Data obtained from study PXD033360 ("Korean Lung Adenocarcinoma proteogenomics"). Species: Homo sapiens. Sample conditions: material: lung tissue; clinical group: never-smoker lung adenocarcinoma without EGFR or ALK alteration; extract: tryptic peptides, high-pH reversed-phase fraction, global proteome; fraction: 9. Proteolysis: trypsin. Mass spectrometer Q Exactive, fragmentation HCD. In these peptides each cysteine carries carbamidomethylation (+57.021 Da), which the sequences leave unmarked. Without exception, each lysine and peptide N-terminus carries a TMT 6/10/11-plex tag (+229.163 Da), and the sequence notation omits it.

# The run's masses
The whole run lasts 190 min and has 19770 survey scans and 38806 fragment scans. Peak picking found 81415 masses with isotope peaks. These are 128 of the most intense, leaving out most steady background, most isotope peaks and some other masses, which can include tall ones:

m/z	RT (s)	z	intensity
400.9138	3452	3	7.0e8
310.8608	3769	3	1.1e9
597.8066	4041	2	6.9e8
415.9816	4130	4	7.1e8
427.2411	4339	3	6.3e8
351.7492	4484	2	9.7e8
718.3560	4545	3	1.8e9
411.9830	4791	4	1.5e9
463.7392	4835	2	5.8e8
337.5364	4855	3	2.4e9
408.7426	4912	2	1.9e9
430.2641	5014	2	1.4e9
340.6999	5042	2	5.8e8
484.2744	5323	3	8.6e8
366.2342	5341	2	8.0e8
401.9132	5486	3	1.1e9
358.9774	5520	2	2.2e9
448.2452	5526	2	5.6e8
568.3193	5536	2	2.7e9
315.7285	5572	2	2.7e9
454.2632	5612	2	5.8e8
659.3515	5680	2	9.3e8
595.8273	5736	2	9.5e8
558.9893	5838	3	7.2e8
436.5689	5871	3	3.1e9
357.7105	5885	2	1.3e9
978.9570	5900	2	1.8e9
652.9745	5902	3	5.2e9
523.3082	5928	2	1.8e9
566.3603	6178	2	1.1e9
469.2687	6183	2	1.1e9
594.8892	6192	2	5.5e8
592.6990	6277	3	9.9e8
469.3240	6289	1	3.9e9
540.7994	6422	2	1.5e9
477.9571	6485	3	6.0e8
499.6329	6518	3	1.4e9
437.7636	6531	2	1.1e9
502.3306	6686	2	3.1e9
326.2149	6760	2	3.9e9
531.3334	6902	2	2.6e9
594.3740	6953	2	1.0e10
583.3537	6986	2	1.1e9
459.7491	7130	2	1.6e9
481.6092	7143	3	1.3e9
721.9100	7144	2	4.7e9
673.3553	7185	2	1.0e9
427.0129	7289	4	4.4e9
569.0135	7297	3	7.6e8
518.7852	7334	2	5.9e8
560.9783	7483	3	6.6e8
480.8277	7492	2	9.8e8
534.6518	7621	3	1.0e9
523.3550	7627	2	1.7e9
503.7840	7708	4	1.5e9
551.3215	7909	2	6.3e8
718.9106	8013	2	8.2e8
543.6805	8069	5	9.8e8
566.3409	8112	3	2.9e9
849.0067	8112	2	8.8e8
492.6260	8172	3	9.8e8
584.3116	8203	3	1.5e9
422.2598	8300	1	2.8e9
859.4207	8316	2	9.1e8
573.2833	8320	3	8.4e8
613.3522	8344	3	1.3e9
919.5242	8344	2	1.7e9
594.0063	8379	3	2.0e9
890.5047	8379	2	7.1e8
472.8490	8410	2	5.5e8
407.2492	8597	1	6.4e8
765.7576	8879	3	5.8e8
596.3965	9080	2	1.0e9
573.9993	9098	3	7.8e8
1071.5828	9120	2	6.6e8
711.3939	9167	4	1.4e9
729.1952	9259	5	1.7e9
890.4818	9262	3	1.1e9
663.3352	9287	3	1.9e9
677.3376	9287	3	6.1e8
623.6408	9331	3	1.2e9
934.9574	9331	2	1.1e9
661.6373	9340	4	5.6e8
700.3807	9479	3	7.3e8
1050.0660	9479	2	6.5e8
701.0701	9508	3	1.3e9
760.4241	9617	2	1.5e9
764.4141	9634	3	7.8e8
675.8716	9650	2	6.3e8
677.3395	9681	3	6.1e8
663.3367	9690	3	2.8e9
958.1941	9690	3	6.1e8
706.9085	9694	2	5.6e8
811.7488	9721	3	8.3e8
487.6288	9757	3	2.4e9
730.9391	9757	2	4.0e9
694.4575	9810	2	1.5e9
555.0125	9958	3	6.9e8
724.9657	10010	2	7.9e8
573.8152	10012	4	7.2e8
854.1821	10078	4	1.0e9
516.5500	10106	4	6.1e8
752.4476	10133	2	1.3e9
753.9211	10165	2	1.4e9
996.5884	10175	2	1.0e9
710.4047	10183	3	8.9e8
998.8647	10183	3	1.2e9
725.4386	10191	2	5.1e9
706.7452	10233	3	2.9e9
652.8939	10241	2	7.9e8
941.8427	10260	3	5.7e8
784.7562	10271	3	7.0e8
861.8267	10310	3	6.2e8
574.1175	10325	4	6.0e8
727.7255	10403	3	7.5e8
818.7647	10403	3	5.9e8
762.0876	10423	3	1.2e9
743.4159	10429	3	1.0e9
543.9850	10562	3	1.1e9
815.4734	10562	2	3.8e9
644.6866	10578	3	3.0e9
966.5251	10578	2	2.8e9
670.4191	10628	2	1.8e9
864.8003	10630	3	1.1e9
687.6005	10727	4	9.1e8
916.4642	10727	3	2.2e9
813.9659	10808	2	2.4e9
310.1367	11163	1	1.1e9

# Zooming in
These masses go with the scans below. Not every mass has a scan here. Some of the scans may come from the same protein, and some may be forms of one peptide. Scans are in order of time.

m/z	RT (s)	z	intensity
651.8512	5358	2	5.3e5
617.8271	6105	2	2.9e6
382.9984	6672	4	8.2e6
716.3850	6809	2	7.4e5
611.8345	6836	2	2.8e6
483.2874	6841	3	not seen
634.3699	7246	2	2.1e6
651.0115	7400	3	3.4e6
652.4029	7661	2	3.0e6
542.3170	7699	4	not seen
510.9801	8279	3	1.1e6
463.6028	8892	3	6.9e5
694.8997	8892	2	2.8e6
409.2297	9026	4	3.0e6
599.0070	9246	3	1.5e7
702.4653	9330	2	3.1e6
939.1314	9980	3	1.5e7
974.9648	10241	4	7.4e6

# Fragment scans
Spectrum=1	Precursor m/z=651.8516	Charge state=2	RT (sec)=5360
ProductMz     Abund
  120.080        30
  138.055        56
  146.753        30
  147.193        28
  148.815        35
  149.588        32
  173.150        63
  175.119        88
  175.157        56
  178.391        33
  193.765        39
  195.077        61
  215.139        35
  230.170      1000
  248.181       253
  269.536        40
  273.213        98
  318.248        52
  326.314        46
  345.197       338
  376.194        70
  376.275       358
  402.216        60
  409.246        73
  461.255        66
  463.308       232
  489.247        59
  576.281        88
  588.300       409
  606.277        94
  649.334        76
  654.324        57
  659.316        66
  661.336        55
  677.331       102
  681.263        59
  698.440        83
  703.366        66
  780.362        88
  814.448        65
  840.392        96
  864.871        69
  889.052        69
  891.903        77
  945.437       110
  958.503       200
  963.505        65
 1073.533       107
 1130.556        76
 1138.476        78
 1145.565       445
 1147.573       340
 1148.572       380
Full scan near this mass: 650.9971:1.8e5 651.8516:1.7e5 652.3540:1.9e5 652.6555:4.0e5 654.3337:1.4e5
Peptide call: DGSSTYSK
Reliability: 0.99
Fragment annotation: 230.170: cleaved tag; 345.197: b1+; 376.275: y1+; 402.216: b2+; 461.255: a3+; 463.308: y2+; 489.247: b3+; 576.281: b4+; 649.334: a5+; 659.316: b5-H2O+; 677.331: b5+; 814.448: y5+; 840.392: b6+; 958.503: y7+

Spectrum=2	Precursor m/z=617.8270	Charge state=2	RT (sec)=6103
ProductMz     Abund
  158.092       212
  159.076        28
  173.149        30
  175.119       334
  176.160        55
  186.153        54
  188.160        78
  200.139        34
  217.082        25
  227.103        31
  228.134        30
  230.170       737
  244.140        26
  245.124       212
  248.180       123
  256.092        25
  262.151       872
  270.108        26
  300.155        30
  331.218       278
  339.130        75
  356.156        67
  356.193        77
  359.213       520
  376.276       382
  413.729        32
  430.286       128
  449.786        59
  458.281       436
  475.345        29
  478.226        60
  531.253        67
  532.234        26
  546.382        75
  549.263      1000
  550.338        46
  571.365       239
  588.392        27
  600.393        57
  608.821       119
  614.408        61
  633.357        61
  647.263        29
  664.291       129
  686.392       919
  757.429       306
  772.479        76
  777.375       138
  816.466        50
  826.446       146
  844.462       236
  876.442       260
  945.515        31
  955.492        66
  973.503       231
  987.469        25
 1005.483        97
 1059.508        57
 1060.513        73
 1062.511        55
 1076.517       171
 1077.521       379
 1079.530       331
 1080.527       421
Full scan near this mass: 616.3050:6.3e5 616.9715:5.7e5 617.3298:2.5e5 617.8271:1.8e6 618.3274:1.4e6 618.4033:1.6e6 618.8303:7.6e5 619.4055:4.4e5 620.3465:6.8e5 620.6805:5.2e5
Peptide call: EVLDASESR
Reliability: 0.99
Fragment annotation: 158.092: y1-NH3+; 159.076: int AS; 175.119: y1+; 217.082: int SE; 230.170: cleaved tag; 244.140: y2-H2O+; 245.124: y2-NH3+; 262.151: y2+; 300.155: int LDA; 331.218: a1+; 359.213: b1+; 430.286: a2+; 458.281: b2+; 478.226: y4+; 531.253: y5-H2O+; 532.234: y5-NH3+; 549.263: y5+; 571.365: b3+; 608.821: prec-H2O++; 647.263: y6-NH3+; 664.291: y6+; 686.392: b4+; 757.429: b5+; 777.375: y7+; 816.466: a6+; 826.446: b6-H2O+; 844.462: b6+; 876.442: y8+; 945.515: a7+; 955.492: b7-H2O+; 973.503: b7+

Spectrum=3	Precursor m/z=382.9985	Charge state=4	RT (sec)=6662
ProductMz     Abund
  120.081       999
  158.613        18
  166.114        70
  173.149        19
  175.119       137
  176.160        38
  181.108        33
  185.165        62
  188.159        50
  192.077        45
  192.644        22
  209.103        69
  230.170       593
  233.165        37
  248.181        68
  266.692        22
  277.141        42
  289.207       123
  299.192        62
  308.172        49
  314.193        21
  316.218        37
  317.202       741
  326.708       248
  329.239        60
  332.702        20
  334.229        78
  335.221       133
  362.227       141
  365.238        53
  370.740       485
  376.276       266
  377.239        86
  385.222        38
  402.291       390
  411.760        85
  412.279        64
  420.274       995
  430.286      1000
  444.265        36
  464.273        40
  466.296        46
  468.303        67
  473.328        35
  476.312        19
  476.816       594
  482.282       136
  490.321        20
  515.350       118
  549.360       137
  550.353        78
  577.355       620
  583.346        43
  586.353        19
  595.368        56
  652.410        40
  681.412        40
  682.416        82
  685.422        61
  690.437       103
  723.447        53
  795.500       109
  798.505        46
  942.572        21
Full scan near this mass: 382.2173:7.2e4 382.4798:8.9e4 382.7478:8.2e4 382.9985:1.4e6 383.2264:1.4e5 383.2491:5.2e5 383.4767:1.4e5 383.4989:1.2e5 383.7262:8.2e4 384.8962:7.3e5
Peptide call: SIFLVAHRK
Reliability: 0.99
Fragment annotation: 120.081: F immonium; 181.108: int AH-CO; 209.103: int AH; 230.170: cleaved tag; 266.692: y2++; 289.207: a1+; 308.172: int VAH; 317.202: b1+; 326.708: y3-NH3++; 335.221: y3++; 362.227: y4-NH3++; 370.740: y4++; 376.276: y1+; 402.291: a2+; 411.760: y5-NH3++; 412.279: b2-H2O+; 420.274: y5++; 430.286: b2+; 464.273: int VAHR; 468.303: y6-NH3++; 476.816: y6++; 515.350: y2-NH3+; 549.360: a3+; 550.353: y7++; 577.355: b3+; 652.410: y3-NH3+; 690.437: b4+; 723.447: y4-NH3+

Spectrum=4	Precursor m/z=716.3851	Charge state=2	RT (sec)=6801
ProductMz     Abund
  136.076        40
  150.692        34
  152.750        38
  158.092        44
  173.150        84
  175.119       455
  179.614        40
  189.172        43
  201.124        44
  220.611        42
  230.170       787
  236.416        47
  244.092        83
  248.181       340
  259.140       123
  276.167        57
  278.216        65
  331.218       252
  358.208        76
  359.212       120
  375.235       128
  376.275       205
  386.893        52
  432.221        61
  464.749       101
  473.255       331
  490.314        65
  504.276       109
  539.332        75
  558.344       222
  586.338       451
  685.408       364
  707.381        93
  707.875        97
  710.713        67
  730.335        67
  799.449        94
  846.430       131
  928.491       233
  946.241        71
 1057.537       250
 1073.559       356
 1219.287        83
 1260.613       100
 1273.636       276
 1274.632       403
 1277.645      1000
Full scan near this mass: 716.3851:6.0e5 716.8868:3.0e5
Peptide call: ENLVNEEVTR
Reliability: 0.99
Fragment annotation: 158.092: y1-NH3+; 175.119: y1+; 201.124: int VT; 230.170: cleaved tag; 244.092: int NE; 259.140: y2-NH3+; 276.167: y2+; 331.218: a1+; 358.208: y3-NH3+; 359.212: b1+; 375.235: y3+; 473.255: b2+; 504.276: y4+; 558.344: a3+; 586.338: b3+; 685.408: b4+; 707.381: prec-H2O++; 707.875: prec-NH3++; 730.335: y6-NH3+; 799.449: b5+; 846.430: y7+; 928.491: b6+; 1057.537: b7+; 1073.559: y9+

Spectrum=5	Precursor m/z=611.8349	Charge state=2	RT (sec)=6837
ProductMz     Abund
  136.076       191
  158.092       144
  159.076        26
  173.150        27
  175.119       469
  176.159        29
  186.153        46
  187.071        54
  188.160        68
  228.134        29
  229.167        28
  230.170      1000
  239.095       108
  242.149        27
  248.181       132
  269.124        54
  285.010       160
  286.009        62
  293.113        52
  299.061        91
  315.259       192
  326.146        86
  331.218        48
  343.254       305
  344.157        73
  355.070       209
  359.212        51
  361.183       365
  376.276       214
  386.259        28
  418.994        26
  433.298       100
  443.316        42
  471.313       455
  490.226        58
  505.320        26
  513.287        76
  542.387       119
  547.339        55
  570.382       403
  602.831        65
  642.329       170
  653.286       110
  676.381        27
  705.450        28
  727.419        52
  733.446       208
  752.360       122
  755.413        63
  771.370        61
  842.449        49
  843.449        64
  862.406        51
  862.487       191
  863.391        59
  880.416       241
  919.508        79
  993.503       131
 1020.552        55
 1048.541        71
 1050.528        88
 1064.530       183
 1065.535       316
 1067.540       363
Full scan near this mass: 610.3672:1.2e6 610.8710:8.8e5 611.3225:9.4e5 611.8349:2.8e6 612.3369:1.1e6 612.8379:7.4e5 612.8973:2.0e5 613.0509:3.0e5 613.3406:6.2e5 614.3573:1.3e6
Peptide call: IQVYEGER
Reliability: 0.99
Fragment annotation: 136.076: Y immonium; 158.092: y1-NH3+; 159.076: int EG-CO; 175.119: y1+; 187.071: int EG; 228.134: int QV; 230.170: cleaved tag; 293.113: int YE; 315.259: a1+; 343.254: b1+; 344.157: y3-NH3+; 361.183: y3+; 443.316: a2+; 471.313: b2+; 490.226: y4+; 542.387: a3+; 570.382: b3+; 602.831: prec-H2O++; 653.286: y5+; 705.450: a4+; 733.446: b4+; 752.360: y6+; 862.406: y7-H2O+; 862.487: b5+; 863.391: y7-NH3+; 880.416: y7+; 919.508: b6+

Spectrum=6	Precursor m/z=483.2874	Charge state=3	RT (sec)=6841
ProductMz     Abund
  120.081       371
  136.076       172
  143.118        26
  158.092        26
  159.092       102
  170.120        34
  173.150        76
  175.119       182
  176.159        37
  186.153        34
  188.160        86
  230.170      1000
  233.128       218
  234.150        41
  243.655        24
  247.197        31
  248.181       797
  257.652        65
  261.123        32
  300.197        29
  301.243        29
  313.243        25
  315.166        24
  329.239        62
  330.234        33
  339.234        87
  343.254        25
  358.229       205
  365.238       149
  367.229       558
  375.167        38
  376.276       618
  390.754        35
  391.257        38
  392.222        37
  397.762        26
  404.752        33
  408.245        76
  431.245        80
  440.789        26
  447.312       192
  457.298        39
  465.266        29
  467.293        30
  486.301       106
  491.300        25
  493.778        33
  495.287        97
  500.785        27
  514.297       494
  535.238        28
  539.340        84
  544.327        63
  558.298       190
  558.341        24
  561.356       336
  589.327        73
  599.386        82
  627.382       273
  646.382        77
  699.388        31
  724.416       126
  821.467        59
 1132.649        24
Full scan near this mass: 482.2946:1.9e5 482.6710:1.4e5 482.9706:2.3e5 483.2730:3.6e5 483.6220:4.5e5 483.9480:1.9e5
Peptide call: HFIPYNAK
Reliability: 0.99
Fragment annotation: 120.081: F immonium; 136.076: Y immonium; 230.170: cleaved tag; 233.128: int PY-CO; 257.652: b2++; 261.123: int PY; 339.234: a1+; 367.229: b1+; 375.167: int PYN; 376.276: y1+; 447.312: y2+; 486.301: a2+; 514.297: b2+; 544.327: y3-NH3+; 561.356: y3+; 599.386: a3+; 627.382: b3+; 724.416: y4+; 821.467: y5+

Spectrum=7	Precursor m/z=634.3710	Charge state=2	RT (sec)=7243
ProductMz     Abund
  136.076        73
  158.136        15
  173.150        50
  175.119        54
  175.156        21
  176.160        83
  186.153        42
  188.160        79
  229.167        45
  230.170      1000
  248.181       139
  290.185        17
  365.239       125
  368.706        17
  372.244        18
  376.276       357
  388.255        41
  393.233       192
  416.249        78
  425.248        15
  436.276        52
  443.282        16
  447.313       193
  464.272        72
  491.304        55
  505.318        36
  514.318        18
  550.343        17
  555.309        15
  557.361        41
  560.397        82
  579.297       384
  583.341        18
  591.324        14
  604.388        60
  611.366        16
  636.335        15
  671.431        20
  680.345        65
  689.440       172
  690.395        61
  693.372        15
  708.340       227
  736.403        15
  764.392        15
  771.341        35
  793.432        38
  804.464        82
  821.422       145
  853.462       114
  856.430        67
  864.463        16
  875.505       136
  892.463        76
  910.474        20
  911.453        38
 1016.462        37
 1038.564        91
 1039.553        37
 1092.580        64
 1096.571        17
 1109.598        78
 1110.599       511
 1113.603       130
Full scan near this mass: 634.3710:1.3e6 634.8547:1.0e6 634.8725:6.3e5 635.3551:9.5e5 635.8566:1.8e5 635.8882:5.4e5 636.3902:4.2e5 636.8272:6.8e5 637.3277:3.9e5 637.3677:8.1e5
Peptide call: YADELAK
Reliability: 0.99
Fragment annotation: 136.076: Y immonium; 230.170: cleaved tag; 365.239: a1+; 376.276: y1+; 393.233: b1+; 436.276: a2+; 447.313: y2+; 464.272: b2+; 560.397: y3+; 579.297: b3+; 671.431: y4-H2O+; 680.345: a4+; 689.440: y4+; 708.340: b4+; 793.432: a5+; 804.464: y5+; 821.422: b5+; 864.463: a6+; 875.505: y6+; 892.463: b6+

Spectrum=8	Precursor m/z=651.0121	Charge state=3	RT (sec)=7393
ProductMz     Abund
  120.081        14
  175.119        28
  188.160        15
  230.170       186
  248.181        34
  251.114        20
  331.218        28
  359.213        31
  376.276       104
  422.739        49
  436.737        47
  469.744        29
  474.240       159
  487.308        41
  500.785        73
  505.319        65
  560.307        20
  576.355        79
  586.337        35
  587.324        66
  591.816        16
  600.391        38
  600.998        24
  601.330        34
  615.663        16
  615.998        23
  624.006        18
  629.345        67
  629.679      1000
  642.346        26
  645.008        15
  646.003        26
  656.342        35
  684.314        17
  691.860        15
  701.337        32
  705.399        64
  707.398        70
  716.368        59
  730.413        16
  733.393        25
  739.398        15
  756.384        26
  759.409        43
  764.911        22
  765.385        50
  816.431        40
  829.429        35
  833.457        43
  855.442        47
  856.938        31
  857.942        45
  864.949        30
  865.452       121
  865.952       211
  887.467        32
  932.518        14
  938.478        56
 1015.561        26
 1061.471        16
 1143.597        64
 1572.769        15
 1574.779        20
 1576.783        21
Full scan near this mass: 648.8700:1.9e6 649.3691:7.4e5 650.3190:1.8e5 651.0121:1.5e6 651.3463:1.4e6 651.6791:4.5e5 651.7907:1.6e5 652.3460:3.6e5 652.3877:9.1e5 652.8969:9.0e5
Peptide call: EDIERM[+15.9949]VQEAEK
Reliability: 0.99
Fragment annotation: 230.170: cleaved tag; 331.218: a1+; 359.213: b1+; 376.276: y1+; 436.737: b5++; 474.240: b2+; 487.308: y2-H2O+; 505.319: y2+; 576.355: y3+; 587.324: b3+; 629.679: prec-CH4SO+++; 645.008: prec-H2O+++; 705.399: y4+; 707.398: y10-CH4SO++; 716.368: b4+; 739.398: y10++; 816.431: y5-NH3+; 833.457: y5+; 855.442: b5-NH3+; 932.518: y6+; 1015.561: y7-CH4SO+

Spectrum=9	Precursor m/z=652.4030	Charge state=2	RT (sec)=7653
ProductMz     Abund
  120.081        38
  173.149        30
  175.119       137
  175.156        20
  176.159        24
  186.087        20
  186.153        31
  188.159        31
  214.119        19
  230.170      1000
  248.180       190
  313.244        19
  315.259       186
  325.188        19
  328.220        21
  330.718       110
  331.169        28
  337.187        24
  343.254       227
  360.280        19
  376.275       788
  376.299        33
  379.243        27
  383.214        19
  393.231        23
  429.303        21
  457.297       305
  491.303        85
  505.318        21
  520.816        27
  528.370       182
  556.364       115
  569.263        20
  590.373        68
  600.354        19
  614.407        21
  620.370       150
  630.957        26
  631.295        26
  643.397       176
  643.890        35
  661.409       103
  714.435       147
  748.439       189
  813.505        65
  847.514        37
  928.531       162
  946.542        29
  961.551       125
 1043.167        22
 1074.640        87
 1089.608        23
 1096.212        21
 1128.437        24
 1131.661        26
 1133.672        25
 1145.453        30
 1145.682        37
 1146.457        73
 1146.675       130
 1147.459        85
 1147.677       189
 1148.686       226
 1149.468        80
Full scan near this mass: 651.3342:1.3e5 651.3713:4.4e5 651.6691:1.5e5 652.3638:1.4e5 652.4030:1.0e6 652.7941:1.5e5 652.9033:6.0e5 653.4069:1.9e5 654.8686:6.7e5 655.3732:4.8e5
Peptide call: LNVSAVDK
Reliability: 0.99
Fragment annotation: 214.119: int NV; 230.170: cleaved tag; 315.259: a1+; 343.254: b1+; 376.275: y1+; 429.303: a2+; 457.297: b2+; 491.303: y2+; 528.370: a3+; 556.364: b3+; 590.373: y3+; 643.397: b4+; 643.890: prec-NH3++; 661.409: y4+; 714.435: b5+; 748.439: y5+; 813.505: b6+; 847.514: y6+; 928.531: b7+; 961.551: y7+

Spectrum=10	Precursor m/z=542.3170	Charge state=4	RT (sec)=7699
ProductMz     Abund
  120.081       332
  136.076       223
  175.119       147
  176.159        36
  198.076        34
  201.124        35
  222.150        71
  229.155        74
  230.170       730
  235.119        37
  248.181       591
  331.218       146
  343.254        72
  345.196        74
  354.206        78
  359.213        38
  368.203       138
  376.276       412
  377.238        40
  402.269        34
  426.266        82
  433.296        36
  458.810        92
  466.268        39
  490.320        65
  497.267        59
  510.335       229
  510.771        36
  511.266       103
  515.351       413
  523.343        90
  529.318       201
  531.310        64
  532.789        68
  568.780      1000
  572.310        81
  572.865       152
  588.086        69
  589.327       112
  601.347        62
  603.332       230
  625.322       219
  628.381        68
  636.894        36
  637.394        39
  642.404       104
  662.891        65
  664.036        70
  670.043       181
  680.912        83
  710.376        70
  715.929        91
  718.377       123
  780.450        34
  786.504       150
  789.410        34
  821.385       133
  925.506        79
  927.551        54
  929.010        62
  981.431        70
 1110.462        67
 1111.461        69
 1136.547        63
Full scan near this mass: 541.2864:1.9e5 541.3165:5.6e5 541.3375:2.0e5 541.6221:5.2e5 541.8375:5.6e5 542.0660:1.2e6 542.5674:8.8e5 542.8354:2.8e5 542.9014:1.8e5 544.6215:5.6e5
Peptide call: GRYEASQDLLGTLRK with an M+1 precursor
Reliability: 0.99
Fragment annotation: 136.076: Y immonium; 222.150: b2++; 230.170: cleaved tag; 368.203: b4++; 376.276: y1+; 402.269: y5++; 426.266: b2-NH3+; 458.810: y6++; 511.266: b7++; 515.351: y7++; 568.780: b8++; 572.865: y8++; 589.327: b3-NH3+; 625.322: b9++; 628.381: y9-NH3++; 636.894: y9++; 637.394: y9++ iso1; 710.376: b11++; 715.929: y11++; 718.377: b4-NH3+; 780.450: y12++; 786.504: y5-NH3+; 789.410: b5-NH3+; 1136.547: b8+

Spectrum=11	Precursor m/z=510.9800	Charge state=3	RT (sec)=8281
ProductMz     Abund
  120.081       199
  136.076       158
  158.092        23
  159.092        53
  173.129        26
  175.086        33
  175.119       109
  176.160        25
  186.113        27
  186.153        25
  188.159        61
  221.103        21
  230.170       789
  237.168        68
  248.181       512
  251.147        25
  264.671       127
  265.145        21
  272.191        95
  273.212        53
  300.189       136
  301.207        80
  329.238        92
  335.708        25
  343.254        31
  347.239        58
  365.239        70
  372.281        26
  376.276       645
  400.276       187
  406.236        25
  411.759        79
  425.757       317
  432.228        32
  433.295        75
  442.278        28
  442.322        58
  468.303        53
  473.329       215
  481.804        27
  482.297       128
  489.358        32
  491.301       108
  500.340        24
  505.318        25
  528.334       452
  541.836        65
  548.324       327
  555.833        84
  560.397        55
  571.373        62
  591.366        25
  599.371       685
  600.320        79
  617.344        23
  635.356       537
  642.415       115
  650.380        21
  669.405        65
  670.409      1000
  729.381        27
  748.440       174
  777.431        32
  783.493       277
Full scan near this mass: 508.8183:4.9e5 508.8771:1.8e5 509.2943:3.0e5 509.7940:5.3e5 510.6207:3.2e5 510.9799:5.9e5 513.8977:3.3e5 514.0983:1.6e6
Peptide call: AVQAAILSGDK
Reliability: 0.99
Fragment annotation: 230.170: cleaved tag; 273.212: a1+; 301.207: b1+; 372.281: a2+; 376.276: y1+; 400.276: b2+; 491.301: y2+; 500.340: a3+; 528.334: b3+; 548.324: y3+; 571.373: a4+; 599.371: b4+; 617.344: y4-H2O+; 635.356: y4+; 642.415: a5+; 670.409: b5+; 748.440: y5+; 783.493: b6+

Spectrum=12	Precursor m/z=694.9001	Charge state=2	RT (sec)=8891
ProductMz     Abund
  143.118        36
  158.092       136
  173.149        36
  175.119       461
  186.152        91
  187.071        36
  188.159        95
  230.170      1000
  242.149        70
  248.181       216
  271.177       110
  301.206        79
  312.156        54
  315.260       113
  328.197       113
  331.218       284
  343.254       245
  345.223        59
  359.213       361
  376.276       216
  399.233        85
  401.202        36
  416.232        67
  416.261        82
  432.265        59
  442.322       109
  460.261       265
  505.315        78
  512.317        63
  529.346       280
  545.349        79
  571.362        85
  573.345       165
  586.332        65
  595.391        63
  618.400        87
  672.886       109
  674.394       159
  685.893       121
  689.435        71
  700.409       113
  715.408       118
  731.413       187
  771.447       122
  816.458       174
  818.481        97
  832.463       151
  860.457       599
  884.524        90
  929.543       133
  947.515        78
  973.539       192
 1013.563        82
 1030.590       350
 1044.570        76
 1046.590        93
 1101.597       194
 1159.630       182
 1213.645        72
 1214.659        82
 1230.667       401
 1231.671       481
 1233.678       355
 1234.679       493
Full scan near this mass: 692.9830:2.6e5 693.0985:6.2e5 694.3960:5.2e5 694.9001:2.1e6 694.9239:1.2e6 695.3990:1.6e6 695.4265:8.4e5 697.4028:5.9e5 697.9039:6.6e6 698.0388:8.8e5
Peptide call: ETLTGELAGLR
Reliability: 0.99
Fragment annotation: 158.092: y1-NH3+; 175.119: y1+; 187.071: int GE; 230.170: cleaved tag; 242.149: int LAG; 271.177: y2-NH3+; 328.197: y3-NH3+; 331.218: a1+; 345.223: y3+; 359.213: b1+; 399.233: y4-NH3+; 401.202: int LTGE; 416.261: y4+; 432.265: a2+; 460.261: b2+; 512.317: y5-NH3+; 529.346: y5+; 545.349: a3+; 573.345: b3+; 674.394: b4+; 685.893: prec-H2O++; 715.408: y7+; 731.413: b5+; 816.458: y8+; 832.463: a6+; 860.457: b6+; 929.543: y9+; 973.539: b7+; 1013.563: y10-NH3+; 1030.590: y10+; 1044.570: b8+; 1101.597: b9+
Probable second peptide in the scan: LVEEALEK, 2+, precursor 694.92. Ions: 376.276: y1+; 442.322: b2+; 505.315: y2+; 571.362: b3+; 618.400: y3+; 689.435: y4+; 700.409: b4+; 771.447: b5+; 818.481: y5+; 884.524: b6+; 1046.590: y7+

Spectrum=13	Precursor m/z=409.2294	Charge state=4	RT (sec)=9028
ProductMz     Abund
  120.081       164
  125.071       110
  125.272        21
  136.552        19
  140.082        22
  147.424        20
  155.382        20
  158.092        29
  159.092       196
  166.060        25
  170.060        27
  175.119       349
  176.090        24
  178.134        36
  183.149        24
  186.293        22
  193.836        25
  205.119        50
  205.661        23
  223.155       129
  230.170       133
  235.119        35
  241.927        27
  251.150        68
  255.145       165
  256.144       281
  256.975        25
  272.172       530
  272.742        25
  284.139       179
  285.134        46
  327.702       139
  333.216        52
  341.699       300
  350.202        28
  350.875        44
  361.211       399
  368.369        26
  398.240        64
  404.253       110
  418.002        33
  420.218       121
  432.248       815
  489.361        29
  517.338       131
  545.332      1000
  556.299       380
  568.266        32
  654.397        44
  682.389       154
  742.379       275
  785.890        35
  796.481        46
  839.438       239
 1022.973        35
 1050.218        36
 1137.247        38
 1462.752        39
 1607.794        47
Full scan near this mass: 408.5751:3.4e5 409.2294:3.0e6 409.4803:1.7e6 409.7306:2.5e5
Peptide call: MALHLPWFHPR
Reliability: 0.99
Fragment annotation: 120.081: F immonium; 158.092: y1-NH3+; 159.092: W immonium; 175.119: y1+; 205.119: y3++; 223.155: int LH-CO; 230.170: cleaved tag; 235.119: int HP; 251.150: int LH; 255.145: y2-NH3+; 256.144: int PW-CO; 272.172: y2+; 284.139: int PW; 285.134: int FH; 333.216: a1+; 341.699: b4++; 361.211: b1+; 398.240: b5++; 404.253: a2+; 420.218: y6++; 432.248: b2+; 517.338: a3+; 545.332: b3+; 556.299: y4+; 568.266: int PWFH; 654.397: a4+; 682.389: b4+; 742.379: y5+; 839.438: y6+

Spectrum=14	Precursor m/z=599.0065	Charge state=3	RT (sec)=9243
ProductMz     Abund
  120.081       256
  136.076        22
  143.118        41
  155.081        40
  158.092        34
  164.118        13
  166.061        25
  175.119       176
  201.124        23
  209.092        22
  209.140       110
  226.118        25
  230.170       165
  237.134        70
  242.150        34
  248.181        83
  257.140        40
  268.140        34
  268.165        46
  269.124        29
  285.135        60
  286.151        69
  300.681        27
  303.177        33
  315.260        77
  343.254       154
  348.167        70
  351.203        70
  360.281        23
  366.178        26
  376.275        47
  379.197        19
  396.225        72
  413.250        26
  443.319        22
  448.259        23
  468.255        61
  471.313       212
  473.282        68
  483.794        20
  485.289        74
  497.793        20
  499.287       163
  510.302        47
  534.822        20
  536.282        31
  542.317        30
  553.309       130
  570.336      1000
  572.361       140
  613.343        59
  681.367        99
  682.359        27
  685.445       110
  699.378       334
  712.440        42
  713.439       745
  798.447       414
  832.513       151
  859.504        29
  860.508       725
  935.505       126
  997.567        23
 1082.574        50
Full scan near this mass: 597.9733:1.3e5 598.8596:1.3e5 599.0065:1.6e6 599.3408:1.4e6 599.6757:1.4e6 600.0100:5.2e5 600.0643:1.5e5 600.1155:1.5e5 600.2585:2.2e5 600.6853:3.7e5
Peptide call: IQELFHVEPGLQR
Reliability: 0.99
Fragment annotation: 120.081: F immonium; 155.081: int PG; 158.092: y1-NH3+; 175.119: y1+; 209.140: int HV-CO; 230.170: cleaved tag; 237.134: int HV; 242.150: int LQ; 257.140: int FH-CO; 268.165: int PGL; 285.135: int FH; 286.151: y2-NH3+; 303.177: y2+; 315.260: a1+; 343.254: b1+; 348.167: int HVE-H2O; 366.178: int HVE; 396.225: int PGLQ; 443.319: a2+; 468.255: y8++; 471.313: b2+; 473.282: y4+; 499.287: b6++; 553.309: y5-NH3+; 570.336: y5+; 572.361: a3+; 613.343: b8++; 681.367: y6-H2O+; 685.445: a4+; 699.378: y6+; 713.439: b4+; 798.447: y7+; 832.513: a5+; 860.508: b5+; 935.505: y8+; 997.567: b6+; 1082.574: y9+

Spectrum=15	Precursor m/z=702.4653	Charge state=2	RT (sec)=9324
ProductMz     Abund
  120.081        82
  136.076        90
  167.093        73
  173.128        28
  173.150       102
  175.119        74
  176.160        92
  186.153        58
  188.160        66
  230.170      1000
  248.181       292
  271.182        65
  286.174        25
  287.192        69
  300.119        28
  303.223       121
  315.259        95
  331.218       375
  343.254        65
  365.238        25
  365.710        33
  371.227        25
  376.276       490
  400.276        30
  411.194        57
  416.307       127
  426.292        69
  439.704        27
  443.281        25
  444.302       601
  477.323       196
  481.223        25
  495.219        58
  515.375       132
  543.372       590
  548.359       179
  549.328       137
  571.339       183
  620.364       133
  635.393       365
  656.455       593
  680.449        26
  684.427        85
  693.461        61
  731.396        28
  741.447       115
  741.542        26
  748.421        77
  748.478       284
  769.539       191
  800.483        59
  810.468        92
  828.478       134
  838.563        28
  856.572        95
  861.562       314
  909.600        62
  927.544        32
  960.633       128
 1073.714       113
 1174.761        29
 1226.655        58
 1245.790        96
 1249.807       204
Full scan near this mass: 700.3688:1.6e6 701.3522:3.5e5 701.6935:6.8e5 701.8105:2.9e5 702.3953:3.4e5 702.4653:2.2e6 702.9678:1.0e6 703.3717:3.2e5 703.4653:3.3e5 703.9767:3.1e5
Peptide call: TLVLLSATK
Reliability: 0.99
Fragment annotation: 230.170: cleaved tag; 303.223: a1+; 331.218: b1+; 376.276: y1+; 416.307: a2+; 426.292: b2-H2O+; 444.302: b2+; 477.323: y2+; 515.375: a3+; 543.372: b3+; 548.359: y3+; 635.393: y4+; 656.455: b4+; 693.461: prec-H2O++; 741.542: a5+; 748.478: y5+; 769.539: b5+; 838.563: b6-H2O+; 856.572: b6+; 861.562: y6+; 909.600: b7-H2O+; 960.633: y7+; 1073.714: y8+

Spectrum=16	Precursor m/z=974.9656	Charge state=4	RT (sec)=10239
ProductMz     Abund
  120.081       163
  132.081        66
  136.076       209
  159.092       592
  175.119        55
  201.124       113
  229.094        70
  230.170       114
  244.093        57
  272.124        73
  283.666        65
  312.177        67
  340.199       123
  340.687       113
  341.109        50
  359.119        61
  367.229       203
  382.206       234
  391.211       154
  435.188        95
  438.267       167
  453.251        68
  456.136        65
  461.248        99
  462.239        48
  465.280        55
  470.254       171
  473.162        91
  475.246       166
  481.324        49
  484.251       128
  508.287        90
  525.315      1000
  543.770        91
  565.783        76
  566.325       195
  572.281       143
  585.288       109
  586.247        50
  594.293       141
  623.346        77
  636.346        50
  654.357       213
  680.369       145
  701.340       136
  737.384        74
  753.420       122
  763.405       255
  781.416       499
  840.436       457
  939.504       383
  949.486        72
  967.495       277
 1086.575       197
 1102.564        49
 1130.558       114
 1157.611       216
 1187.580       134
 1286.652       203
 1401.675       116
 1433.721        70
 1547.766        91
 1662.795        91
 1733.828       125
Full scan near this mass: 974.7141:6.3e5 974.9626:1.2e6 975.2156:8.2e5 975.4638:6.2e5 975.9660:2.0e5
Peptide call: HAQGGTWYGVDINNEDIADNFEAFVWEPAM[+15.9949]VR
Reliability: 0.90
Fragment annotation: 120.081: F immonium; 136.076: Y immonium; 159.092: W immonium; 175.119: y1+; 229.094: int NN; 230.170: cleaved tag; 244.093: int NE; 272.124: int GVD; 283.666: b3++; 312.177: b4++; 340.687: b5++; 341.109: int NED-H2O; 359.119: int NED; 367.229: b1+; 382.206: b6-H2O++; 391.211: b6++; 435.188: int YGVD; 438.267: b2+; 473.162: int NNED; 475.246: b7-H2O++; 484.251: b7++; 525.315: y5-CH4SO+; 565.783: b8++; 566.325: b3+; 572.281: y5-NH3+; 585.288: b9-H2O++; 594.293: b9++; 623.346: b4+; 654.357: y6-CH4SO+; 680.369: b5+; 701.340: b11++; 753.420: a6+; 763.405: b6-H2O+; 781.416: b6+; 840.436: y7-CH4SO+; 939.504: a7+; 949.486: b7-H2O+; 967.495: b7+; 1086.575: y9-CH4SO+; 1102.564: a8+; 1130.558: b8+; 1157.611: y10-CH4SO+; 1187.580: b9+; 1286.652: b10+; 1401.675: b11+; 1433.721: y12-CH4SO+; 1547.766: y13-CH4SO+; 1662.795: y14-CH4SO+; 1733.828: y15-CH4SO+

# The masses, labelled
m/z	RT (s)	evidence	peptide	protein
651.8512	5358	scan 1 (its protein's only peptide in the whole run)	DGSSTYSK	THEMIS2 (rests on one peptide)
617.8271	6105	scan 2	EVLDASESR	CROCC
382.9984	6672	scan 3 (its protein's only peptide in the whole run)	SIFLVAHRK	SPCS2 (rests on one peptide)
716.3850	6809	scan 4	ENLVNEEVTR	CEACAM7
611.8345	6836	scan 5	IQVYEGER	HSPA8 (or a close relative)
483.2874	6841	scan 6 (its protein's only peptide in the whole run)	HFIPYNAK	GULP1 (rests on one peptide)
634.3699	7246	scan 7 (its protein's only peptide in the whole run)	YADELAK	TAX1BP1 (rests on one peptide)
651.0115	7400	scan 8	EDIERM[+15.9949]VQEAEK	HSPA8
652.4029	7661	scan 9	LNVSAVDK	HSPA8
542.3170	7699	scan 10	GRYEASQDLLGTLRK with an M+1 precursor	CROCC (or a close relative)
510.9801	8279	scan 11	AVQAAILSGDK	HSPA8
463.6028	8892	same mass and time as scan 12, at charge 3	ETLTGELAGLR	CROCC
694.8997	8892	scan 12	ETLTGELAGLR	CROCC
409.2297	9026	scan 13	MALHLPWFHPR	CDCP1
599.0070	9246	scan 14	IQELFHVEPGLQR	UHRF1
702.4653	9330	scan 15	TLVLLSATK	CEACAM7
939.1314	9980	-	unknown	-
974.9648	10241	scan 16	HAQGGTWYGVDINNEDIADNFEAFVWEPAM[+15.9949]VR	CCT7

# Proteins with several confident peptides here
- Scans 2, 10 and 12: 3 peptides of Rootletin (CROCC, Q5TZA2). These scans cover residues 540-554, 942-952 and 1642-1650 of its 2017 residues. 1 of the peptides could also come from a close relative.
- Scans 4 and 15: 2 peptides of Cell adhesion molecule CEACAM7 (CEACAM7, Q14002). These scans cover residues 128-137 and 200-208 of its 265 residues.
- Scans 5, 8, 9 and 11: 4 peptides of Heat shock cognate 71 kDa protein (HSPA8, P11142). These scans cover residues 374-384, 440-447, 486-493 and 513-524 of its 646 residues. 1 of the peptides could also come from a close relative.